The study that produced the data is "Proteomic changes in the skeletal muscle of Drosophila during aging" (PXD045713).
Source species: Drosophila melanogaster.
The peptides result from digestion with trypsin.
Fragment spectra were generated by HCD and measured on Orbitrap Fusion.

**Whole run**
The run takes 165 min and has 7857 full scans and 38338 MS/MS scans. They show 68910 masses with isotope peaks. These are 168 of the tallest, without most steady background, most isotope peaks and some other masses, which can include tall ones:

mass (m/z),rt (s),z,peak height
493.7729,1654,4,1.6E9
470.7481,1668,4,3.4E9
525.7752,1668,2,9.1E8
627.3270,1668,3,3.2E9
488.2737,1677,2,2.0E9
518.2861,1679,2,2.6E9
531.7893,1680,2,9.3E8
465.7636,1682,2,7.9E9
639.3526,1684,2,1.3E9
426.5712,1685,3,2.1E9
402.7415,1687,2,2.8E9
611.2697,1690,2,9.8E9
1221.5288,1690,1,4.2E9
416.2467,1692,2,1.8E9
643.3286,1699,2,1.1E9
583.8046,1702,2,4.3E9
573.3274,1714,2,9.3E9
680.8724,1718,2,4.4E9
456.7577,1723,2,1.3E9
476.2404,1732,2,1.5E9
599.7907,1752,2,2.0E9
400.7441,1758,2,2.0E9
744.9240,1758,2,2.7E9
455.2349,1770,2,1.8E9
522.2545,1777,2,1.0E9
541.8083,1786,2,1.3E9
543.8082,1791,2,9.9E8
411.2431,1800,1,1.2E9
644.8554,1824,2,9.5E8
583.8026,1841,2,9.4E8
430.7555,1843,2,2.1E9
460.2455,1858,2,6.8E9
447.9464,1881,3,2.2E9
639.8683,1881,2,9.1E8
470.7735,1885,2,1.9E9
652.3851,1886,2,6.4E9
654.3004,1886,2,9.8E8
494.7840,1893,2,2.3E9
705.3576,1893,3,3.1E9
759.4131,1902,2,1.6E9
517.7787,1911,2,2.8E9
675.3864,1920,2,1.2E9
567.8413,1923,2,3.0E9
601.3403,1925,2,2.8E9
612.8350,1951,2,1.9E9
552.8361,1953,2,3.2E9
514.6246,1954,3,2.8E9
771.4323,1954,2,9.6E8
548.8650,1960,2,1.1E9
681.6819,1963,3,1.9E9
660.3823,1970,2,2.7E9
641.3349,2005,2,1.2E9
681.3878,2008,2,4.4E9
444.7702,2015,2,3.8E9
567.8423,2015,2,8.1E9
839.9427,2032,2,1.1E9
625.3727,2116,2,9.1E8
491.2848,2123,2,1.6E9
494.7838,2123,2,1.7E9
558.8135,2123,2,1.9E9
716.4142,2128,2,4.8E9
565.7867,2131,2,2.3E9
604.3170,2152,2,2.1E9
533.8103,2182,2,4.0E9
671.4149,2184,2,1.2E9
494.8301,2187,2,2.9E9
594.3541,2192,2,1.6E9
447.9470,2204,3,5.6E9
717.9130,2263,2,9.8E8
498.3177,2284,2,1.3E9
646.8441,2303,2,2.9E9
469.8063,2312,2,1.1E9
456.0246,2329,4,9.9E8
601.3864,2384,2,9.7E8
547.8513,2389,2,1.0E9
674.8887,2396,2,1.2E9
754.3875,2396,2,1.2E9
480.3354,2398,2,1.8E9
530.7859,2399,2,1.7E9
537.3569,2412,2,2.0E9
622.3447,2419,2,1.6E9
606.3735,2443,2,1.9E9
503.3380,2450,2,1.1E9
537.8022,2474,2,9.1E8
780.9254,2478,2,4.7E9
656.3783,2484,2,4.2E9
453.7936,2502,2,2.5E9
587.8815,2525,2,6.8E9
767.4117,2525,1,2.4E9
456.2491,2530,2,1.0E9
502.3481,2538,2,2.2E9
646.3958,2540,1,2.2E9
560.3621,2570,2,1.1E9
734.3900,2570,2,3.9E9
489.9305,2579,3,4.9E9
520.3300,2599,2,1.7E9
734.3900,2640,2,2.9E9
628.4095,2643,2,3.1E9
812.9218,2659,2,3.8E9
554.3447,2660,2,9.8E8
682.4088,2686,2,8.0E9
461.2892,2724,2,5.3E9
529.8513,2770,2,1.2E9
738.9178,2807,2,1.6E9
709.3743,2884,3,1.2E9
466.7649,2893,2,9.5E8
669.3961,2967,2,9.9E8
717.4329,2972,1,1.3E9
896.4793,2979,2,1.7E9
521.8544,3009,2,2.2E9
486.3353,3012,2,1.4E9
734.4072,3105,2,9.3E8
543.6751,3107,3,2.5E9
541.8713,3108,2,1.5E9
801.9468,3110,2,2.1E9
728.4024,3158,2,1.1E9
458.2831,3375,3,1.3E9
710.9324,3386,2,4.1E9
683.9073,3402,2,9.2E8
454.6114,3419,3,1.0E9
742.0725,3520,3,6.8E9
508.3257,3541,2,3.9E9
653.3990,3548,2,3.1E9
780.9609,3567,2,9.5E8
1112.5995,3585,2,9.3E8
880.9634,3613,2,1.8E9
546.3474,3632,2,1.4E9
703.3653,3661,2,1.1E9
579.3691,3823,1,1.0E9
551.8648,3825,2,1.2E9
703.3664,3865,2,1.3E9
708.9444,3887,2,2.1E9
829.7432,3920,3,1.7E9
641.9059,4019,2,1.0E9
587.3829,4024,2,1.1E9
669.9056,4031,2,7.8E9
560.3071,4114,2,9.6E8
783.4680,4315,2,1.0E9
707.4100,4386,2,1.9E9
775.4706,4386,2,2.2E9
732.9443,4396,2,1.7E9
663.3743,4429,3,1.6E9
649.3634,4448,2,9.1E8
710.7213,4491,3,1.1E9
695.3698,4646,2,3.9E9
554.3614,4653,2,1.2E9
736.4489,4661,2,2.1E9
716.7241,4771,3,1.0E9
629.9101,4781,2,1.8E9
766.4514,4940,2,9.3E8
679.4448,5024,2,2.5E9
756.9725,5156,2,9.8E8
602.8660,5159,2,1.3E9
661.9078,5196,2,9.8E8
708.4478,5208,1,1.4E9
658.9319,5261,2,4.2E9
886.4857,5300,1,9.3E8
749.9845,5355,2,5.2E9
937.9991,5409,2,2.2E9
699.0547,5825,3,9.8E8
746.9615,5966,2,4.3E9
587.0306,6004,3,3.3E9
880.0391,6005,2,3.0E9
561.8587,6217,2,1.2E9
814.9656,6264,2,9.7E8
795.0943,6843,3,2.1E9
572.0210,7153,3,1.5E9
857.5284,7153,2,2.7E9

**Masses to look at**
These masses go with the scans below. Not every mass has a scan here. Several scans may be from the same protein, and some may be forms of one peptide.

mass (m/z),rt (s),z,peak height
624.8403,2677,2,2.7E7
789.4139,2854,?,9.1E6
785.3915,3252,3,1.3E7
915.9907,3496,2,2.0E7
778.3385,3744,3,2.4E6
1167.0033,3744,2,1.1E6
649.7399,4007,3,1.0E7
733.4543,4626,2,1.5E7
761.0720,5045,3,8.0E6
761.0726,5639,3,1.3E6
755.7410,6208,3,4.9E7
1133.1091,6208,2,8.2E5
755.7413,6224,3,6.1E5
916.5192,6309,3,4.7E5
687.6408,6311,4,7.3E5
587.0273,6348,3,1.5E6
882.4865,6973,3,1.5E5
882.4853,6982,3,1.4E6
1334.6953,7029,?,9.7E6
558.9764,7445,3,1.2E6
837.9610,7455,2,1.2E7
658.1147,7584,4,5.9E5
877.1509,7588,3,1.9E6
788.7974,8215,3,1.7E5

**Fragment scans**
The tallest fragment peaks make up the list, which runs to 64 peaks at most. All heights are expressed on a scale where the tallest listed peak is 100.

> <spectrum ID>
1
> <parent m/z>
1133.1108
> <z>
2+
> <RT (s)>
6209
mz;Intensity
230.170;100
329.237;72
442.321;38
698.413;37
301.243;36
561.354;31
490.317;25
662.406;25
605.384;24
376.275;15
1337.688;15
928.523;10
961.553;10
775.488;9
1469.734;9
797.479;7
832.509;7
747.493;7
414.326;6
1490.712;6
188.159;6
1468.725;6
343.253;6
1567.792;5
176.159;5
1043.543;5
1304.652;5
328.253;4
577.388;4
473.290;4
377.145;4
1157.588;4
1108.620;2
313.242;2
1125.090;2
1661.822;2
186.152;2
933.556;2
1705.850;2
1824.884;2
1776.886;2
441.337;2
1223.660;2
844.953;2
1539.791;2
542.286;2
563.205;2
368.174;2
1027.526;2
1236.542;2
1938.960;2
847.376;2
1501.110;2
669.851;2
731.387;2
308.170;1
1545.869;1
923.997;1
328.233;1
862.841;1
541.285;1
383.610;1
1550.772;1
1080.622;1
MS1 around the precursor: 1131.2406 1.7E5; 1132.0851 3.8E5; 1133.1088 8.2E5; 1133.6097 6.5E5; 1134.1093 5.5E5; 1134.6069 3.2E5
Candidates, best first:
1. [TMT6plex]-VIYGLGEFNDMVHANK[TMT6plex] - secure
Identified fragments: 376.275 y1+; 490.317 y2+; 561.354 y3+; 698.413 y4+; 797.479 y5+; 928.523 y6+; 1043.543 y7+; 1157.588 y8+; 1304.652 y9+; 1490.712 y11+; 329.237 b1+; 442.321 b2+; 605.384 b3+; 662.406 b4+; 775.488 b5+; 832.509 b6+; 961.553 b7+; 1108.620 b8+; 1337.688 b10+; 1468.725 b11+; 1567.792 b12+; 473.290 y2-NH3+; 1550.772 b12-NH3+; 301.243 a1+; 414.326 a2+; 577.388 a3+; 747.493 a5+; 933.556 a7+; 1080.622 a8+; 308.170 int. VHA; 368.174 int. MVH; 377.145 int. FND; 230.170 whole tag; 1469.734 b11+ isotope

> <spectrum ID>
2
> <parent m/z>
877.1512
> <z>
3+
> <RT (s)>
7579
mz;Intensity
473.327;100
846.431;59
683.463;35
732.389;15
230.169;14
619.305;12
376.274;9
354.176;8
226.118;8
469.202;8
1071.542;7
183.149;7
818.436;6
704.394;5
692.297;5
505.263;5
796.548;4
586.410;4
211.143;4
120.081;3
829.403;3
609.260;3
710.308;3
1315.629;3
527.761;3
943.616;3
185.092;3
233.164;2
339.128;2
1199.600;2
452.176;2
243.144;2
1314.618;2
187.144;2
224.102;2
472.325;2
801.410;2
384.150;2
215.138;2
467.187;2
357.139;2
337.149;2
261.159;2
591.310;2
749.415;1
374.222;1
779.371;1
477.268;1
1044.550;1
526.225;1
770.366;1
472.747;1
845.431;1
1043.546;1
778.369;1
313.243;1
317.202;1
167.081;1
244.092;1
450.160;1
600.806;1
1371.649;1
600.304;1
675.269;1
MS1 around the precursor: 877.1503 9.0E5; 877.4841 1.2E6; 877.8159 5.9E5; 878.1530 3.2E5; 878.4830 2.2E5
Candidates, best first:
1. [TMT6plex]-SGMNLNPQQDGTTLFIPIPK[TMT6plex] - secure
Identified fragments: 376.274 y1+; 473.327 y2+; 586.410 y3+; 683.463 y4+; 796.548 y5+; 943.616 y6+; 317.202 b1+; 374.222 b2+; 505.263 b3+; 619.305 b4+; 732.389 b5+; 846.431 b6+; 1071.542 b8+; 1199.600 b9+; 1314.618 b10+; 1371.649 b11+; 829.403 b6-NH3+; 477.268 a3+; 591.310 a4+; 704.394 a5+; 818.436 a6+; 1043.546 a8+; 183.149 int. IP-CO; 187.144 int. TL-CO; 211.143 int. IP; 215.138 int. TL; 226.118 int. PQ; 233.164 int. LF-CO; 244.092 int. QD; 261.159 int. LF; 354.176 int. PQQ; 469.202 int. PQQD; 526.225 int. PQQDG; 120.081 imm. F; 230.169 whole tag; 1044.550 a8+ isotope; 1315.629 b10+ isotope

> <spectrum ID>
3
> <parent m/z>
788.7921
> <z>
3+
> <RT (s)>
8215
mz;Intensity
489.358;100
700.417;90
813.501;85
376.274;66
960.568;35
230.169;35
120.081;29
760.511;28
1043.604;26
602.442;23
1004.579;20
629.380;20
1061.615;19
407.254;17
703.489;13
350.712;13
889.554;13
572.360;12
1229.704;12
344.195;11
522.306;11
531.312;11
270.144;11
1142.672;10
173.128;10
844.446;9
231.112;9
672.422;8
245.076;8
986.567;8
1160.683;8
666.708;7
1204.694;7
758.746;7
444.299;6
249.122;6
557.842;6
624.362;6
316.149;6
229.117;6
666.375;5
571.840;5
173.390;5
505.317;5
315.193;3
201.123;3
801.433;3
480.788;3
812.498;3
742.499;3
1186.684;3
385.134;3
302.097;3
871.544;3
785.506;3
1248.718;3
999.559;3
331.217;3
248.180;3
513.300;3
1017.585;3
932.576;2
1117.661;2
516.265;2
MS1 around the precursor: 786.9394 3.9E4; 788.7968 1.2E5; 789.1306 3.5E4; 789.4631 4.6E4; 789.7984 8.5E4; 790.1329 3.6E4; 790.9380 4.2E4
Candidates, best first:
1. [TMT6plex]-TIQGALFTVSLDEGTILK[TMT6plex] - probable
Identified fragments: 376.274 y1+; 489.358 y2+; 602.442 y3+; 703.489 y4+; 760.511 y5+; 889.554 y6+; 1004.579 y7+; 1117.661 y8+; 1204.694 y9+; 1017.585 y17++; 331.217 b1+; 444.299 b2+; 572.360 b3+; 629.380 b4+; 700.417 b5+; 813.501 b6+; 960.568 b7+; 1061.615 b8+; 1160.683 b9+; 742.499 y5-H2O+; 871.544 y6-H2O+; 986.567 y7-H2O+; 1186.684 y9-H2O+; 1043.604 b8-H2O+; 1142.672 b9-H2O+; 1229.704 b10-H2O+; 672.422 a5+; 785.506 a6+; 932.576 a7+; 173.128 int. TV-CO; 201.123 int. TV; 229.117 int. LD; 231.112 int. FT-H2O; 245.076 int. DE; 249.122 int. FT; 302.097 int. DEG; 316.149 int. SLD; 120.081 imm. F; 230.169 whole tag

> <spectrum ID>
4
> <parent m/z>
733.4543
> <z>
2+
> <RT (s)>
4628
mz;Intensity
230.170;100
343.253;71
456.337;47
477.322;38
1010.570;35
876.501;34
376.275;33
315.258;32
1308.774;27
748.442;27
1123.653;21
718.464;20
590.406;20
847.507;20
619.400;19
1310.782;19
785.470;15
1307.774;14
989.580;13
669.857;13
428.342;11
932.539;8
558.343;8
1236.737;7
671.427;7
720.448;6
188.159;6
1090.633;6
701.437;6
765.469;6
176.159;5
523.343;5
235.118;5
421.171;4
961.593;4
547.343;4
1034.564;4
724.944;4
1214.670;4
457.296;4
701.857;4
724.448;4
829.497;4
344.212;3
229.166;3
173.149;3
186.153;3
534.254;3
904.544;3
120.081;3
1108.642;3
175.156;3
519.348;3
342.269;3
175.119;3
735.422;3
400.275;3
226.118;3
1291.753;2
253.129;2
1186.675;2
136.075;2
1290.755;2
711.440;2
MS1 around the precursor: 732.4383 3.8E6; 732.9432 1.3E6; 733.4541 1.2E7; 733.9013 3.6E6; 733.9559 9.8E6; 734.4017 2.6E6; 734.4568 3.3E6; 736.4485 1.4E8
Candidates, best first:
1. [TMT6plex]-LIYEQITK[TMT6plex] - secure
Identified fragments: 376.275 y1+; 477.322 y2+; 590.406 y3+; 718.464 y4+; 847.507 y5+; 1010.570 y6+; 1123.653 y7+; 343.253 b1+; 456.337 b2+; 619.400 b3+; 748.442 b4+; 876.501 b5+; 989.580 b6+; 1090.633 b7+; 701.437 y4-NH3+; 829.497 y5-H2O+; 315.258 a1+; 428.342 a2+; 720.448 a4+; 961.593 a6+; 724.448 prec-H2O++; 724.944 prec-NH3++; 421.171 int. YEQ; 534.254 int. IYEQ; 136.075 imm. Y; 230.170 whole tag

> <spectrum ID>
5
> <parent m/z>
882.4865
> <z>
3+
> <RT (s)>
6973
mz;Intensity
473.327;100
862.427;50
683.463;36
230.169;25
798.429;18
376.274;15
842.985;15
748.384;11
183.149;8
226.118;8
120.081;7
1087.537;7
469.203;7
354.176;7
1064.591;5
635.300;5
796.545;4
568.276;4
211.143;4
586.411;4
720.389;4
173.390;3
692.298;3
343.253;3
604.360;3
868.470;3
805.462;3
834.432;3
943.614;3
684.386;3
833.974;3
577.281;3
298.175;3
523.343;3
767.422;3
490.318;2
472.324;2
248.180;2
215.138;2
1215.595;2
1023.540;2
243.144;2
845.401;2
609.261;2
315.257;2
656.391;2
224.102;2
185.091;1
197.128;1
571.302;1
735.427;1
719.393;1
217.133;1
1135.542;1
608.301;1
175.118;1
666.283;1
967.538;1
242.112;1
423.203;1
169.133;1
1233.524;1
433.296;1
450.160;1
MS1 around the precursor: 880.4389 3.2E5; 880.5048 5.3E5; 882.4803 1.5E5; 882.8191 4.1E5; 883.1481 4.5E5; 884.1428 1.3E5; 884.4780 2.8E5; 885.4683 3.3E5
Against scan 2, this peptide measures about 16.01 Da heavier. Shared peaks include that scan's y1+, y2+, y3+, y4+, y5+ and y6+. Moved by the same mass: scan 2's b4+ to 635.300, b5+ to 748.384, b6+ to 862.427, b8+ to 1087.537, b9+ to 1215.595.
Candidates, best first:
1. [TMT6plex]-SGM[Oxidation]NLNPQQDGTTLFIPIPK[TMT6plex] - secure
Identified fragments: 376.274 y1+; 473.327 y2+; 586.411 y3+; 683.463 y4+; 796.545 y5+; 943.614 y6+; 635.300 b4+; 748.384 b5+; 862.427 b6+; 1087.537 b8+; 1215.595 b9+; 571.302 b4-CH4SO+; 684.386 b5-CH4SO+; 798.429 b6-CH4SO+; 845.401 b6-NH3+; 1023.540 b8-CH4SO+; 720.389 a5+; 834.432 a6+; 183.149 int. IP-CO; 197.128 int. TL-H2O; 211.143 int. IP; 215.138 int. TL; 226.118 int. PQ; 354.176 int. PQQ; 469.203 int. PQQD; 120.081 imm. F; 230.169 whole tag

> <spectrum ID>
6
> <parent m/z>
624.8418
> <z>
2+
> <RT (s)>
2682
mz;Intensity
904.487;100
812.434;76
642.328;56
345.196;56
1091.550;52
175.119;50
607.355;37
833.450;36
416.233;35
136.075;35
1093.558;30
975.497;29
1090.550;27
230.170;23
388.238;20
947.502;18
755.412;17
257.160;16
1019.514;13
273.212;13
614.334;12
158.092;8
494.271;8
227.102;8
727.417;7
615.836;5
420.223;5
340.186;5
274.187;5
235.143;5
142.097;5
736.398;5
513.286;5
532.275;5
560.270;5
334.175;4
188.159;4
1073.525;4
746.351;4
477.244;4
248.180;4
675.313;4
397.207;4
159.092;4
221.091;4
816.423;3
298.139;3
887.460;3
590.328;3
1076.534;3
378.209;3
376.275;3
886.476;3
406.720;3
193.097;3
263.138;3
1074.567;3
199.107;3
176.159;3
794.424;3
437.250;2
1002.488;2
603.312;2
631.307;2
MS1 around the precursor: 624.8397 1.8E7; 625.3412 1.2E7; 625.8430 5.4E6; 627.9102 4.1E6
Candidates, best first:
1. [TMT6plex]-DAPELGYVR - secure
Identified fragments: 175.119 y1+; 274.187 y2+; 437.250 y3+; 494.271 y4+; 607.355 y5+; 736.398 y6+; 833.450 y7+; 904.487 y8+; 345.196 b1+; 416.233 b2+; 513.286 b3+; 642.328 b4+; 755.412 b5+; 812.434 b6+; 975.497 b7+; 1074.567 b8+; 158.092 y1-NH3+; 257.160 y2-NH3+; 420.223 y3-NH3+; 477.244 y4-NH3+; 590.328 y5-NH3+; 816.423 y7-NH3+; 886.476 y8-H2O+; 887.460 y8-NH3+; 794.424 b6-H2O+; 388.238 a2+; 614.334 a4+; 727.417 a5+; 947.502 a7+; 615.836 prec-H2O++; 193.097 int. GY-CO; 199.107 int. PE-CO; 221.091 int. GY; 227.102 int. PE; 235.143 int. YV-CO; 263.138 int. YV; 298.139 int. APE; 334.175 int. LGY; 340.186 int. PEL; 397.207 int. PELG; 560.270 int. PELGY; 136.075 imm. Y; 230.170 whole tag

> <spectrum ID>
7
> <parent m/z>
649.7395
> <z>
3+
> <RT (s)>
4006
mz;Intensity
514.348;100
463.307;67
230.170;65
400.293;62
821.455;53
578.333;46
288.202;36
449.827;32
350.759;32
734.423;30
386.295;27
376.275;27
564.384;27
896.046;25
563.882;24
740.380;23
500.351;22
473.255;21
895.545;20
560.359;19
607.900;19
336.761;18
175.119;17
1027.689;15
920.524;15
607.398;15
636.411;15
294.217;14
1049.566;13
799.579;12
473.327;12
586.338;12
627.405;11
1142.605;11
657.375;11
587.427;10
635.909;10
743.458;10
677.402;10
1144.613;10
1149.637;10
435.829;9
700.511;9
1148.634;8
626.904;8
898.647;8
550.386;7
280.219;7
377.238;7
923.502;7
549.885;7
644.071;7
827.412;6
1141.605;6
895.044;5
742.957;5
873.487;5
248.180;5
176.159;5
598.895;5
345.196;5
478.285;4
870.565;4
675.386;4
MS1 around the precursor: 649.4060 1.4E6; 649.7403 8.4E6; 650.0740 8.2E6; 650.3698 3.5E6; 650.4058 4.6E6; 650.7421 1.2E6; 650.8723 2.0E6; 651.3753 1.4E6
Candidates, best first:
1. [TMT6plex]-K[TMT6plex]LVVEVSGVDSK[TMT6plex] - secure
Identified fragments: 376.275 y1+; 463.307 y2+; 578.333 y3+; 677.402 y4+; 734.423 y5+; 821.455 y6+; 920.524 y7+; 1049.566 y8+; 1148.634 y9+; 587.427 b1+; 294.217 b1++; 700.511 b2+; 350.759 b2++; 799.579 b3+; 400.293 b3++; 898.647 b4+; 449.827 b4++; 1027.689 b5+; 514.348 b5++; 563.882 b6++; 607.398 b7++; 635.909 b8++; 742.957 b10++; 626.904 b8-H2O++; 644.071 prec-NH3+++; 230.170 whole tag; 564.384 b6++ isotope; 607.900 b7++ isotope; 627.405 b8-H2O++ isotope; 636.411 b8++ isotope; 1149.637 y9+ isotope
Likely interfering peptide: [TMT6plex]-FTFDSPK[TMT6plex], 2+, precursor 650.37. Ions: 473.327 y2+; 478.285 b2+; 560.359 y3+; 675.386 y4+; 740.380 b4+; 827.412 b5+; 923.502 y6+

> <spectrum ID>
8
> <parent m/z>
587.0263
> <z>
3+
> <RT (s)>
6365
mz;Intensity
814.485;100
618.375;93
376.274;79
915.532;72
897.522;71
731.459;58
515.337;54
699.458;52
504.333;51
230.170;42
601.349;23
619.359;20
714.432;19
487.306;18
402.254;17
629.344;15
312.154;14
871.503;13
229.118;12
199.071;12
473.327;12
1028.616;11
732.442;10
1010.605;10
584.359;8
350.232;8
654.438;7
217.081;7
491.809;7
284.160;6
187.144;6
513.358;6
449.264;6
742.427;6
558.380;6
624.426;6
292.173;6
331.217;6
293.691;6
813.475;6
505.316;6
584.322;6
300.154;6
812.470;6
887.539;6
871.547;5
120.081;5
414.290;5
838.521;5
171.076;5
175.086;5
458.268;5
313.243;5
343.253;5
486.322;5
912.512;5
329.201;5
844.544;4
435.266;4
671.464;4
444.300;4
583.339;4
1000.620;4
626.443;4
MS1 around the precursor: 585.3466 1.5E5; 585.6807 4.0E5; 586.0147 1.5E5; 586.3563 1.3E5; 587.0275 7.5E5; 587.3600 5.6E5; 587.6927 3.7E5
Candidates, best first:
1. [TMT6plex]-TALAIDTIINQK[TMT6plex] - secure
Identified fragments: 376.274 y1+; 504.333 y2+; 618.375 y3+; 731.459 y4+; 844.544 y5+; 331.217 b1+; 402.254 b2+; 515.337 b3+; 699.458 b5+; 814.485 b6+; 915.532 b7+; 1028.616 b8+; 486.322 y2-H2O+; 487.306 y2-NH3+; 601.349 y3-NH3+; 714.432 y4-NH3+; 897.522 b7-H2O+; 1010.605 b8-H2O+; 671.464 a5+; 887.539 a7+; 1000.620 a8+; 199.071 int. DT-H2O; 217.081 int. DT; 229.118 int. ID; 300.154 int. AID; 230.170 whole tag

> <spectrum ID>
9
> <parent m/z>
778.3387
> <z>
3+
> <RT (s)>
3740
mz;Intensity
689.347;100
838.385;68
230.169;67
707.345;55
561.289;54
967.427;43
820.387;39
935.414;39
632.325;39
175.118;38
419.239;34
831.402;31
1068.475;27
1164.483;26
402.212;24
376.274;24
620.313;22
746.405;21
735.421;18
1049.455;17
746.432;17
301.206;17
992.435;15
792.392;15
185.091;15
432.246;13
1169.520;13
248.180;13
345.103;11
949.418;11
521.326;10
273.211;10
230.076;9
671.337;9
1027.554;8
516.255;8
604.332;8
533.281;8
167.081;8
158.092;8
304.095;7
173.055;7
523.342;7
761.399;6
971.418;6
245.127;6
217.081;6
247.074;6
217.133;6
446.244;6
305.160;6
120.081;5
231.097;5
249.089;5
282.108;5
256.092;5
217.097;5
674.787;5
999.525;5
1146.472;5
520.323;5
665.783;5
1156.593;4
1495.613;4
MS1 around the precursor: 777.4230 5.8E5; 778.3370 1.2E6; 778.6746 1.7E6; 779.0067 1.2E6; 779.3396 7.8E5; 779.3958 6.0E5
Candidates, best first:
1. [TMT6plex]-AMEAGMDGGDTTEMSSNPFR - secure
Identified fragments: 175.118 y1+; 419.239 y3+; 533.281 y4+; 620.313 y5+; 707.345 y6+; 838.385 y7+; 967.427 y8+; 1068.475 y9+; 1169.520 y10+; 301.206 b1+; 432.246 b2+; 561.289 b3+; 632.325 b4+; 689.347 b5+; 820.387 b6+; 935.414 b7+; 992.435 b8+; 1049.455 b9+; 1164.483 b10+; 1495.613 b13+; 158.092 y1-NH3+; 305.160 y2-NH3+; 402.212 y3-NH3+; 516.255 y4-NH3+; 949.418 y8-H2O+; 671.337 b5-H2O+; 1146.472 b10-H2O+; 273.211 a1+; 604.332 a4+; 792.392 a6+; 173.055 int. DG; 217.081 int. DT; 217.133 int. PF-CO; 230.076 int. DGG; 231.097 int. TE; 245.127 int. PF; 247.074 int. MD; 304.095 int. GMD; 345.103 int. DGGD; 120.081 imm. F; 230.169 whole tag

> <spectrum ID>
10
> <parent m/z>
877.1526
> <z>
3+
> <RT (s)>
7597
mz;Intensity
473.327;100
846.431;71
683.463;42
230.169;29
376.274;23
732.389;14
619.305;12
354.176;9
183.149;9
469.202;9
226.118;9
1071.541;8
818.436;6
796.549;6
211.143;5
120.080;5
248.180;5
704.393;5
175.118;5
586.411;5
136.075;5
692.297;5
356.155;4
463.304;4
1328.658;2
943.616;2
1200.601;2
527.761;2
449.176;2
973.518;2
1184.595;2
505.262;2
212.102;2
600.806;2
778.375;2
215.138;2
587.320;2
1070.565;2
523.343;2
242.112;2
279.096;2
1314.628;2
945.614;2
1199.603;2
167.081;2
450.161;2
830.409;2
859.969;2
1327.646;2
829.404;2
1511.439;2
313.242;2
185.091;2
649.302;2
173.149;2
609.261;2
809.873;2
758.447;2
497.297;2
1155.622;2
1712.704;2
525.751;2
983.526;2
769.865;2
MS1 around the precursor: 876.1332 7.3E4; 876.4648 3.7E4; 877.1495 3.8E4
Same precursor as scan 2 and at about the same time. Shared peaks include scan 2's b9+, b10+, y1+, y2+, y3+, y4+, y5+ and y6+.
Candidates, best first:
1. [TMT6plex]-SGMNLNPQQDGTTLFIPIPK[TMT6plex] - secure
Identified fragments: 376.274 y1+; 473.327 y2+; 586.411 y3+; 683.463 y4+; 796.549 y5+; 943.616 y6+; 505.262 b3+; 619.305 b4+; 732.389 b5+; 846.431 b6+; 1071.541 b8+; 1199.603 b9+; 1314.628 b10+; 829.404 b6-NH3+; 704.393 a5+; 818.436 a6+; 183.149 int. IP-CO; 211.143 int. IP; 212.102 int. NP; 215.138 int. TL; 226.118 int. PQ; 354.176 int. PQQ; 469.202 int. PQQD; 120.080 imm. F; 230.169 whole tag; 830.409 b6-NH3+ isotope; 1200.601 b9+ isotope

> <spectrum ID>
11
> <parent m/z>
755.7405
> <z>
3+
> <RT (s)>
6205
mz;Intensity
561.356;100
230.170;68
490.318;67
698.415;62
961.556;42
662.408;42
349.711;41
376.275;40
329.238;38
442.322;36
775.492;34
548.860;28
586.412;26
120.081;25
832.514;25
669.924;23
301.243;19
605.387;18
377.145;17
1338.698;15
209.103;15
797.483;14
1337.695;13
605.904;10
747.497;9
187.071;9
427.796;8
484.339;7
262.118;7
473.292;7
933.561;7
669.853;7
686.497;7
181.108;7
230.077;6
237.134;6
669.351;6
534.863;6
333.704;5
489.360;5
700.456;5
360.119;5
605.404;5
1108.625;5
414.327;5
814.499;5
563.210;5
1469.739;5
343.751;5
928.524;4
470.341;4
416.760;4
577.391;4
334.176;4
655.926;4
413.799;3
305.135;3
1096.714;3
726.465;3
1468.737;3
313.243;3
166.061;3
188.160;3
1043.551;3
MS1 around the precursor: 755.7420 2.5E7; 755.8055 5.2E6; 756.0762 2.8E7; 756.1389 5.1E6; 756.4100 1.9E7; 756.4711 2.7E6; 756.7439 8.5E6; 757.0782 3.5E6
Same neutral mass as scan 1, in a different charge state and at about the same time. Recurring here: scan 1's b11+, y1+, y2+, y3+, y4+, y5+, y6+ and y7+.
Candidates, best first:
1. [TMT6plex]-VIYGLGEFNDMVHANK[TMT6plex] - secure
Identified fragments: 376.275 y1+; 490.318 y2+; 561.356 y3+; 698.415 y4+; 349.711 y4++; 797.483 y5+; 928.524 y6+; 1043.551 y7+; 329.238 b1+; 442.322 b2+; 605.387 b3+; 662.408 b4+; 775.492 b5+; 832.514 b6+; 961.556 b7+; 1108.625 b8+; 1337.695 b10+; 1468.737 b11+; 473.292 y2-NH3+; 814.499 b6-H2O+; 301.243 a1+; 414.327 a2+; 577.391 a3+; 747.497 a5+; 933.561 a7+; 181.108 int. HA-CO; 187.071 int. GE; 209.103 int. HA; 230.077 int. ND; 237.134 int. VH; 262.118 int. FN; 334.176 int. IYG; 377.145 int. FND; 120.081 imm. F; 230.170 whole tag; 1338.698 b10+ isotope; 1469.739 b11+ isotope

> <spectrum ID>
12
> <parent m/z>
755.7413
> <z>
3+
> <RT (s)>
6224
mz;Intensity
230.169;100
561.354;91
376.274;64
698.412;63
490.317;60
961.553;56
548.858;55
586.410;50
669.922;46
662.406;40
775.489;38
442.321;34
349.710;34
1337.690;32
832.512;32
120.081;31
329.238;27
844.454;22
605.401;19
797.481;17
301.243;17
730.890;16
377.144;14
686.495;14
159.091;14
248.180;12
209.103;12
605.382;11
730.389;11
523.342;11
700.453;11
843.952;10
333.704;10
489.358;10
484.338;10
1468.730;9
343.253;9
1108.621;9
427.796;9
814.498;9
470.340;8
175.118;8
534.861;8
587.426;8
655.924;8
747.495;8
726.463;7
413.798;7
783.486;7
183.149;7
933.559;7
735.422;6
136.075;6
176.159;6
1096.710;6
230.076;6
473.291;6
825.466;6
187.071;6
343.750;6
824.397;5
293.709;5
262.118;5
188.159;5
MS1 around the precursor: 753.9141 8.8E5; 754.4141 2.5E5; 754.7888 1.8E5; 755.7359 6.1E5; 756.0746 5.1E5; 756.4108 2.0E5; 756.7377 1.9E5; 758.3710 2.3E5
The same precursor as scan 11 and at about the same time. Recurring here: scan 11's b10+, b11+, y1+, y2+, y3+, y4+, y4++ and y5+.
Candidates, best first:
1. [TMT6plex]-VIYGLGEFNDMVHANK[TMT6plex] - secure
Identified fragments: 376.274 y1+; 490.317 y2+; 561.354 y3+; 698.412 y4+; 349.710 y4++; 797.481 y5+; 329.238 b1+; 442.321 b2+; 605.382 b3+; 662.406 b4+; 775.489 b5+; 832.512 b6+; 961.553 b7+; 1108.621 b8+; 1337.690 b10+; 1468.730 b11+; 473.291 y2-NH3+; 814.498 b6-H2O+; 301.243 a1+; 747.495 a5+; 933.559 a7+; 187.071 int. GE; 209.103 int. HA; 230.076 int. ND; 262.118 int. FN; 377.144 int. FND; 120.081 imm. F; 136.075 imm. Y; 230.169 whole tag

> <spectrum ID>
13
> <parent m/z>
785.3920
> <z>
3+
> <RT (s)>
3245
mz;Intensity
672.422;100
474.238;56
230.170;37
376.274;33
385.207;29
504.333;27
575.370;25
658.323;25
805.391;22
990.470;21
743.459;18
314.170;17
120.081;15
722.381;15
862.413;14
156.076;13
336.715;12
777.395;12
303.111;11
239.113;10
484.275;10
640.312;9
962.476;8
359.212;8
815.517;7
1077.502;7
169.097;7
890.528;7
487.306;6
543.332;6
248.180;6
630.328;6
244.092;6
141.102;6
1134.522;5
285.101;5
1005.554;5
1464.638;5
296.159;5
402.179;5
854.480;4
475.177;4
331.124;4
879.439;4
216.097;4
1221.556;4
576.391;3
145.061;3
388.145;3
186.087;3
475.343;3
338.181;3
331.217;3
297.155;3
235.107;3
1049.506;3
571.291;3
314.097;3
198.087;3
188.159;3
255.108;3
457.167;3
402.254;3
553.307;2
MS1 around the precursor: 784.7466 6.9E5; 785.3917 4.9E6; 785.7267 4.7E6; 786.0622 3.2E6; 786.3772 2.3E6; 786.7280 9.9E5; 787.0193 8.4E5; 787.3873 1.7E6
Candidates, best first:
1. [TMT6plex]-EDPSFGQSGSQDFAPAQK[TMT6plex] - secure
Identified fragments: 376.274 y1+; 504.333 y2+; 575.370 y3+; 672.422 y4+; 336.715 y4++; 743.459 y5+; 890.528 y6+; 1005.554 y7+; 359.212 b1+; 474.238 b2+; 571.291 b3+; 658.323 b4+; 805.391 b5+; 862.413 b6+; 990.470 b7+; 1077.502 b8+; 1134.522 b9+; 1221.556 b10+; 1464.638 b12+; 487.306 y2-NH3+; 630.328 y10-H2O++; 640.312 b4-H2O+; 331.217 a1+; 777.395 a5+; 962.476 a7+; 1049.506 a8+; 141.102 int. AP-CO; 145.061 int. SG; 169.097 int. AP; 186.087 int. GQ; 198.087 int. QS-H2O; 216.097 int. QS; 235.107 int. SF; 244.092 int. QD; 297.155 int. PAQ; 331.124 int. SQD; 388.145 int. GSQD; 120.081 imm. F; 230.170 whole tag

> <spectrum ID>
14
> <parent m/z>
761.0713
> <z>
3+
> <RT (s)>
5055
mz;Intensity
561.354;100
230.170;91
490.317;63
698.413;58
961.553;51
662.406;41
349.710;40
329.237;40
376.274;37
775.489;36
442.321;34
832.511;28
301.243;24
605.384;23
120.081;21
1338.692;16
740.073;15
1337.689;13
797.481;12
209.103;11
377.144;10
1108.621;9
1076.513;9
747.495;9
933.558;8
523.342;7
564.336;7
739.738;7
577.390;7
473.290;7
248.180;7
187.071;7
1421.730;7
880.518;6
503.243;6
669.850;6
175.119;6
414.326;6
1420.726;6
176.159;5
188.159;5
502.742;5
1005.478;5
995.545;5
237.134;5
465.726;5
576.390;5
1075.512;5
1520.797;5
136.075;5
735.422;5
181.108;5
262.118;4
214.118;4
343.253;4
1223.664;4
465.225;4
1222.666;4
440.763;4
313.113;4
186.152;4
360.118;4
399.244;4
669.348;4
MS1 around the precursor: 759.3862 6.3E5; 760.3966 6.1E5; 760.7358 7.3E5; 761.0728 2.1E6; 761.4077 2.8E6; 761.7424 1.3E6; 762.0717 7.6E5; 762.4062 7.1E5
Relative to scan 1, this peptide measures about 15.99 Da heavier. The peaks in common include scan 1's b7+, b8+, b10+, y1+, y2+, y3+, y4+ and y5+.
Candidates, best first:
1. [TMT6plex]-VIYGLGEFNDM[Oxidation]VHANK[TMT6plex] - secure
Identified fragments: 376.274 y1+; 490.317 y2+; 561.354 y3+; 698.413 y4+; 349.710 y4++; 797.481 y5+; 399.244 y5++; 329.237 b1+; 442.321 b2+; 605.384 b3+; 662.406 b4+; 775.489 b5+; 832.511 b6+; 961.553 b7+; 1108.621 b8+; 1222.666 b9+; 1337.689 b10+; 473.290 y2-NH3+; 880.518 y6-CH4SO+; 995.545 y7-CH4SO+; 1420.726 b11-CH4SO+; 301.243 a1+; 414.326 a2+; 577.390 a3+; 747.495 a5+; 933.558 a7+; 739.738 prec-CH4SO+++; 181.108 int. HA-CO; 187.071 int. GE; 209.103 int. HA; 237.134 int. VH; 262.118 int. FN; 377.144 int. FND; 120.081 imm. F; 136.075 imm. Y; 230.170 whole tag; 740.073 prec-CH4SO+++ isotope; 1223.664 b9+ isotope; 1338.692 b10+ isotope; 1421.730 b11-CH4SO+ isotope

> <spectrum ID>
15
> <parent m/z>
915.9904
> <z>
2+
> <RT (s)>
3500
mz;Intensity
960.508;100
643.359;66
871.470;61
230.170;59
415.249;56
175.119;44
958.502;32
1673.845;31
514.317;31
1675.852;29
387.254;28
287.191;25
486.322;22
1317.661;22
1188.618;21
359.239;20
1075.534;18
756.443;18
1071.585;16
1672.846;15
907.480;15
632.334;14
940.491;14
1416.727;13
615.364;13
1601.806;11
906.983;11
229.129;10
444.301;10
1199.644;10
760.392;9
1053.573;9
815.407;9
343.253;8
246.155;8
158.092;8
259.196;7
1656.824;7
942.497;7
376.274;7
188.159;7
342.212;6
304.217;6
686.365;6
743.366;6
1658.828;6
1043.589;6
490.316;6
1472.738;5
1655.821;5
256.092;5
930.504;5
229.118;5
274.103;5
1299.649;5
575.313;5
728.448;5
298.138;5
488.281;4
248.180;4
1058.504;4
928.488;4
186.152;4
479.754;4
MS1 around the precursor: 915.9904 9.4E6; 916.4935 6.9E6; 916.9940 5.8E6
Candidates, best first:
1. [TMT6plex]-GQVEIDSLQGSELAR - secure
Identified fragments: 175.119 y1+; 246.155 y2+; 359.239 y3+; 488.281 y4+; 575.313 y5+; 632.334 y6+; 760.392 y7+; 960.508 y9+; 1075.534 y10+; 1188.618 y11+; 1317.661 y12+; 1416.727 y13+; 287.191 b1+; 415.249 b2+; 514.317 b3+; 643.359 b4+; 756.443 b5+; 871.470 b6+; 958.502 b7+; 1071.585 b8+; 1199.644 b9+; 1472.738 b12+; 158.092 y1-NH3+; 229.129 y2-NH3+; 342.212 y3-NH3+; 743.366 y7-NH3+; 942.497 y9-H2O+; 1058.504 y10-NH3+; 1299.649 y12-H2O+; 940.491 b7-H2O+; 1053.573 b8-H2O+; 259.196 a1+; 387.254 a2+; 486.322 a3+; 615.364 a4+; 728.448 a5+; 930.504 a7+; 1043.589 a8+; 906.983 prec-H2O++; 907.480 prec-NH3++; 229.118 int. VE; 256.092 int. GSE-H2O; 274.103 int. GSE; 230.170 whole tag

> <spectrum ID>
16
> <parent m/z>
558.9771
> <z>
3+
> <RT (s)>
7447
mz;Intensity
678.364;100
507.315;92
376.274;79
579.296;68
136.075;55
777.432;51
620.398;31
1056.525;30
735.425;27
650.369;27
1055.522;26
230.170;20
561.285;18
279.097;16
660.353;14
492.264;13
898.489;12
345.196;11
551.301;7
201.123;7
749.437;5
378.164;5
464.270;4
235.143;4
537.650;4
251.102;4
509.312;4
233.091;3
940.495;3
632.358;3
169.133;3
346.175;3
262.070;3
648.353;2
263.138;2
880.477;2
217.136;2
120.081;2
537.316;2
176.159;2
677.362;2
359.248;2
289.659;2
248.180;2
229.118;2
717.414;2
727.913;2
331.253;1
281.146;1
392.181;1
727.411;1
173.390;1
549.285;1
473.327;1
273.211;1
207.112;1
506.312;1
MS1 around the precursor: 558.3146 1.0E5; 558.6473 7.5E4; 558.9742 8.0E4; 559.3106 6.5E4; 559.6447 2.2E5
Candidates, best first:
1. [TMT6plex]-DFSVVYDLMK[TMT6plex] - secure
Identified fragments: 376.274 y1+; 507.315 y2+; 620.398 y3+; 735.425 y4+; 898.489 y5+; 345.196 b1+; 492.264 b2+; 579.296 b3+; 678.364 b4+; 777.432 b5+; 940.495 b6+; 1055.522 b7+; 359.248 y1-NH3+; 717.414 y4-H2O+; 880.477 y5-H2O+; 561.285 b3-H2O+; 660.353 b4-H2O+; 464.270 a2+; 551.301 a3+; 650.369 a4+; 749.437 a5+; 201.123 int. DL-CO; 229.118 int. DL; 235.143 int. VY-CO; 251.102 int. YD-CO; 263.138 int. VY; 279.097 int. YD; 378.164 int. VYD; 392.181 int. YDL; 120.081 imm. F; 136.075 imm. Y; 230.170 whole tag; 1056.525 b7+ isotope

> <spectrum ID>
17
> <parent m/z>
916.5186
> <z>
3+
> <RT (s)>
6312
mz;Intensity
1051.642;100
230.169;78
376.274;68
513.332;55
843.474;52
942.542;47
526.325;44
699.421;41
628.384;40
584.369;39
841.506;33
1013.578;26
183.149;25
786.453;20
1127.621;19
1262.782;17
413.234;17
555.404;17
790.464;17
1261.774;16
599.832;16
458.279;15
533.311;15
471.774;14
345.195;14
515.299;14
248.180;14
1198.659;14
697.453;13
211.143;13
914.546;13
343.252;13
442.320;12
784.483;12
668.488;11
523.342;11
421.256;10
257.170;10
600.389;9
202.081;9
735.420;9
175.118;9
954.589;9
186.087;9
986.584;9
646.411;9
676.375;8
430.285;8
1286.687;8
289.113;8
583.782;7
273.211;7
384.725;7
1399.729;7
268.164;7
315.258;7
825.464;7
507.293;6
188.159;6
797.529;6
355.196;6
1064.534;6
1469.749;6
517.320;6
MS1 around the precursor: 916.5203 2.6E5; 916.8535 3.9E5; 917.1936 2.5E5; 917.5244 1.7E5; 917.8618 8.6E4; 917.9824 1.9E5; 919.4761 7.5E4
Candidates, best first:
1. [TMT6plex]-DLGLASGVANASNSPIPLGSLAHK[TMT6plex] - secure
Identified fragments: 376.274 y1+; 513.332 y2+; 257.170 y2++; 584.369 y3+; 697.453 y4+; 784.483 y5+; 841.506 y6+; 421.256 y6++; 954.589 y7+; 1051.642 y8+; 526.325 y8++; 1261.774 y10+; 345.195 b1+; 458.279 b2+; 515.299 b3+; 628.384 b4+; 699.421 b5+; 786.453 b6+; 843.474 b7+; 942.542 b8+; 1013.578 b9+; 1127.621 b10+; 1198.659 b11+; 1399.729 b13+; 517.320 y8-H2O++; 825.464 b7-H2O+; 1469.749 b14-NH3+; 430.285 a2+; 600.389 a4+; 914.546 a8+; 183.149 int. PI-CO; 186.087 int. AN; 202.081 int. SN; 211.143 int. PI; 268.164 int. PLG; 289.113 int. SNS; 355.196 int. PLGS; 230.169 whole tag; 1262.782 y10+ isotope

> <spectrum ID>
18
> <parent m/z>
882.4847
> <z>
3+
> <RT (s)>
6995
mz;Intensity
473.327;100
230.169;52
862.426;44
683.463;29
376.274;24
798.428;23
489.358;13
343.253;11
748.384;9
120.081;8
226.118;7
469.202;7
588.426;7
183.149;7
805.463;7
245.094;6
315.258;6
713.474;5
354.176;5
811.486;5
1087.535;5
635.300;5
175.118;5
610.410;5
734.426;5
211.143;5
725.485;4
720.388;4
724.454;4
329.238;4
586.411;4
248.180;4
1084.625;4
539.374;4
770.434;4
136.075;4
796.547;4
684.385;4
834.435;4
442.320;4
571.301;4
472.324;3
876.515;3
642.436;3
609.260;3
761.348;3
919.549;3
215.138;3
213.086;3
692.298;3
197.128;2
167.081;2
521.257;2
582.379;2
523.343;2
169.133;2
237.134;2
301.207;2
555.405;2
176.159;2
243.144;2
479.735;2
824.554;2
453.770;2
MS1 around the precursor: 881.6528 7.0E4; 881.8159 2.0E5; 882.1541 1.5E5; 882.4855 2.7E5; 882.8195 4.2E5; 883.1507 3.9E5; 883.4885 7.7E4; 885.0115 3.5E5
The same precursor as scan 5 and at about the same time. Recurring here: scan 5's b5+, b6+, b8+, y1+, y2+, y3+, y4+ and y5+.
Candidates, best first:
1. [TMT6plex]-SGM[Oxidation]NLNPQQDGTTLFIPIPK[TMT6plex] - secure
Identified fragments: 376.274 y1+; 473.327 y2+; 586.411 y3+; 683.463 y4+; 796.547 y5+; 521.257 b3+; 635.300 b4+; 748.384 b5+; 862.426 b6+; 1087.535 b8+; 571.301 b4-CH4SO+; 684.385 b5-CH4SO+; 798.428 b6-CH4SO+; 720.388 a5+; 834.435 a6+; 183.149 int. IP-CO; 197.128 int. TL-H2O; 211.143 int. IP; 215.138 int. TL; 226.118 int. PQ; 354.176 int. PQQ; 469.202 int. PQQD; 120.081 imm. F; 230.169 whole tag

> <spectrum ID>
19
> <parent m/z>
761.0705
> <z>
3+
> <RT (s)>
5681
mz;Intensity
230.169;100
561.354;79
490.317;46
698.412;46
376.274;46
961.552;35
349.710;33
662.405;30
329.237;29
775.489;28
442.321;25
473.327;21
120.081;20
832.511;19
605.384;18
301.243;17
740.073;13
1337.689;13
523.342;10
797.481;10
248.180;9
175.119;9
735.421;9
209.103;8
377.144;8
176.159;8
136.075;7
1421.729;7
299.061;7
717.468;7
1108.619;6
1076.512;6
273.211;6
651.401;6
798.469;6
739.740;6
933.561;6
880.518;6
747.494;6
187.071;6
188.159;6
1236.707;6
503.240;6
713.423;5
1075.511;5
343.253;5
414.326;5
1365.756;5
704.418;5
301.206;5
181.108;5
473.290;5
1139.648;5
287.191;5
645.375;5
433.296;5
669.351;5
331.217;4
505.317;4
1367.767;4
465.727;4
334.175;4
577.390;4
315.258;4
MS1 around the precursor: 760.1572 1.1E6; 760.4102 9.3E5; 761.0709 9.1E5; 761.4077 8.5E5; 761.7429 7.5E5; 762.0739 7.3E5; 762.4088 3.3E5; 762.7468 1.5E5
The same precursor as scan 14, but 10 min later. The peaks in common include that scan's b8+, b10+, y1+, y2+, y3+, y4+, y4++ and y5+.
Candidates, best first:
1. [TMT6plex]-VIYGLGEFNDM[Oxidation]VHANK[TMT6plex] - secure
Identified fragments: 376.274 y1+; 490.317 y2+; 561.354 y3+; 698.412 y4+; 349.710 y4++; 797.481 y5+; 329.237 b1+; 442.321 b2+; 605.384 b3+; 662.405 b4+; 775.489 b5+; 832.511 b6+; 961.552 b7+; 1108.619 b8+; 1337.689 b10+; 473.290 y2-NH3+; 880.518 y6-CH4SO+; 301.243 a1+; 414.326 a2+; 577.390 a3+; 747.494 a5+; 933.561 a7+; 739.740 prec-CH4SO+++; 181.108 int. HA-CO; 187.071 int. GE; 209.103 int. HA; 334.175 int. IYG; 377.144 int. FND; 120.081 imm. F; 136.075 imm. Y; 230.169 whole tag; 740.073 prec-CH4SO+++ isotope

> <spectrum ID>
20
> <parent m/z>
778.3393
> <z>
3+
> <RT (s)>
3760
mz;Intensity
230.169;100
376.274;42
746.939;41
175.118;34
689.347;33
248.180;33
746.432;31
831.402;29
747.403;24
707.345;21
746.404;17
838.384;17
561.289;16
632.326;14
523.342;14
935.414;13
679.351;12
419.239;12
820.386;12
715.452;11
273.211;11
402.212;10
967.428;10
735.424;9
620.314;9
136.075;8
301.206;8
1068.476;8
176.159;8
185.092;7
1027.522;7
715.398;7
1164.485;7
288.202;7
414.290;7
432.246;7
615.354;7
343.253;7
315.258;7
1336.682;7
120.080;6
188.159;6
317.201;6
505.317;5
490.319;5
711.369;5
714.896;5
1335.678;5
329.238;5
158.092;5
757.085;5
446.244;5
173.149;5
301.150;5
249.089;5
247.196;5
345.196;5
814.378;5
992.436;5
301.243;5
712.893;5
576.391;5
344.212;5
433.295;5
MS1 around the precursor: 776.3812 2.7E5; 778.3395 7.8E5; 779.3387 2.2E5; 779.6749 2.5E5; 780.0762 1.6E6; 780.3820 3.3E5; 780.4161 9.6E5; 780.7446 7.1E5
The same precursor as scan 9 and at about the same time. The peaks in common include scan 9's b10+, y1+, y3+, y5+, y6+, y7+, y8+ and y9+.
Candidates, best first:
1. [TMT6plex]-AMEAGMDGGDTTEMSSNPFR - secure
Identified fragments: 175.118 y1+; 419.239 y3+; 620.314 y5+; 707.345 y6+; 838.384 y7+; 967.428 y8+; 1068.476 y9+; 301.206 b1+; 432.246 b2+; 561.289 b3+; 632.326 b4+; 689.347 b5+; 820.386 b6+; 935.414 b7+; 992.436 b8+; 1164.485 b10+; 158.092 y1-NH3+; 402.212 y3-NH3+; 273.211 a1+; 120.080 imm. F; 230.169 whole tag

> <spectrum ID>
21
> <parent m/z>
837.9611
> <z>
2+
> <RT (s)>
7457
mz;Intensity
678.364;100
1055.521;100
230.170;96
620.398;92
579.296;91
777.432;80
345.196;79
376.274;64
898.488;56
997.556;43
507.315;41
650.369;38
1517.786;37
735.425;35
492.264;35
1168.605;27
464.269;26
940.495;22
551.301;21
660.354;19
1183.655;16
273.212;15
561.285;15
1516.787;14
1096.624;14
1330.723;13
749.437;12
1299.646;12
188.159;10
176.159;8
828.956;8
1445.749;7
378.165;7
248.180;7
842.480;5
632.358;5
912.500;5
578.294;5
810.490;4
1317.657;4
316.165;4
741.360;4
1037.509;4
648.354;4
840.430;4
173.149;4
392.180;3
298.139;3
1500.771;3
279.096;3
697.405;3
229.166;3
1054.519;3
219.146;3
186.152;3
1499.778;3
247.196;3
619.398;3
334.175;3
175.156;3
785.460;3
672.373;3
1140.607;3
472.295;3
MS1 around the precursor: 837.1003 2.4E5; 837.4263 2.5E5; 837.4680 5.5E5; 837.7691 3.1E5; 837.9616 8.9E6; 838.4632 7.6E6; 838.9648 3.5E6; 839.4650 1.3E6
Same neutral mass as scan 16, at another charge and at about the same time. Shared peaks include scan 16's b5+, b6+, b7+, y1+, y2+, y3+, y4+ and y5+.
Candidates, best first:
1. [TMT6plex]-DFSVVYDLMK[TMT6plex] - secure
Identified fragments: 376.274 y1+; 507.315 y2+; 620.398 y3+; 735.425 y4+; 898.488 y5+; 997.556 y6+; 1096.624 y7+; 1183.655 y8+; 1330.723 y9+; 345.196 b1+; 492.264 b2+; 579.296 b3+; 678.364 b4+; 777.432 b5+; 940.495 b6+; 1055.521 b7+; 1168.605 b8+; 1299.646 b9+; 561.285 b3-H2O+; 660.354 b4-H2O+; 1037.509 b7-H2O+; 464.269 a2+; 551.301 a3+; 650.369 a4+; 749.437 a5+; 912.500 a6+; 1140.607 a8+; 828.956 prec-H2O++; 279.096 int. YD; 316.165 int. FSV-H2O; 334.175 int. FSV; 378.165 int. VYD; 392.180 int. YDL; 230.170 whole tag

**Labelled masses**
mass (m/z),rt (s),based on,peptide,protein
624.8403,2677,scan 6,[TMT6plex]-DAPELGYVR,Npl4
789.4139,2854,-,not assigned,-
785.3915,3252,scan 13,[TMT6plex]-EDPSFGQSGSQDFAPAQK[TMT6plex],CRAT
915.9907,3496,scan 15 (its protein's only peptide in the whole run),[TMT6plex]-GQVEIDSLQGSELAR,vlc (rests on one peptide)
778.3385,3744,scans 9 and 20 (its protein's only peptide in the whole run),[TMT6plex]-AMEAGMDGGDTTEMSSNPFR,VGAT (rests on one peptide)
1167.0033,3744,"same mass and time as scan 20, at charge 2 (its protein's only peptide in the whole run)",[TMT6plex]-AMEAGMDGGDTTEMSSNPFR,VGAT (rests on one peptide)
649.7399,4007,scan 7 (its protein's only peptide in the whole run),[TMT6plex]-K[TMT6plex]LVVEVSGVDSK[TMT6plex],alpha-glucosidase (A9UND4) (rests on one peptide)
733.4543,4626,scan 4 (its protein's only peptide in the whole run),[TMT6plex]-LIYEQITK[TMT6plex],Vps45 (rests on one peptide)
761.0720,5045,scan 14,[TMT6plex]-VIYGLGEFNDM[Oxidation]VHANK[TMT6plex],CRAT
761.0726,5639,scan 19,[TMT6plex]-VIYGLGEFNDM[Oxidation]VHANK[TMT6plex],CRAT
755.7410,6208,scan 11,[TMT6plex]-VIYGLGEFNDMVHANK[TMT6plex],CRAT
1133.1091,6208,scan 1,[TMT6plex]-VIYGLGEFNDMVHANK[TMT6plex],CRAT
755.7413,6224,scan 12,[TMT6plex]-VIYGLGEFNDMVHANK[TMT6plex],CRAT
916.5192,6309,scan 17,[TMT6plex]-DLGLASGVANASNSPIPLGSLAHK[TMT6plex],Hibadh
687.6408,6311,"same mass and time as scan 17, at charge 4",[TMT6plex]-DLGLASGVANASNSPIPLGSLAHK[TMT6plex],Hibadh
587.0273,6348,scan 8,[TMT6plex]-TALAIDTIINQK[TMT6plex],blw
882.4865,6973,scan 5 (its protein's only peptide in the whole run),[TMT6plex]-SGM[Oxidation]NLNPQQDGTTLFIPIPK[TMT6plex],mRRF1 (rests on one peptide)
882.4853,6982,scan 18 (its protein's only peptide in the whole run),[TMT6plex]-SGM[Oxidation]NLNPQQDGTTLFIPIPK[TMT6plex],mRRF1 (rests on one peptide)
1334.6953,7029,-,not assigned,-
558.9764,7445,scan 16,[TMT6plex]-DFSVVYDLMK[TMT6plex],Hibadh
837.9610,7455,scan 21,[TMT6plex]-DFSVVYDLMK[TMT6plex],Hibadh
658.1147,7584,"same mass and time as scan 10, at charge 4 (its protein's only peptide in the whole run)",[TMT6plex]-SGMNLNPQQDGTTLFIPIPK[TMT6plex],mRRF1 (rests on one peptide)
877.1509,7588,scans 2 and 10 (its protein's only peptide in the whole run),[TMT6plex]-SGMNLNPQQDGTTLFIPIPK[TMT6plex],mRRF1 (rests on one peptide)
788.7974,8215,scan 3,[TMT6plex]-TIQGALFTVSLDEGTILK[TMT6plex],CRAT

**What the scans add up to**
- Scans 1, 3, 11, 12, 13, 14 and 19: 3 peptides of Carnitine O-Acetyl-Transferase, isoform A (CRAT, Q9VI16). These scans cover residues 179-194, 310-327 and 395-412 of its 662 residues.
- Scans 16, 17 and 21: 2 peptides of 3-hydroxyisobutyrate dehydrogenase, mitochondrial (Hibadh, Q9V8M5). These scans cover residues 272-295 and 309-318 of its 324 residues.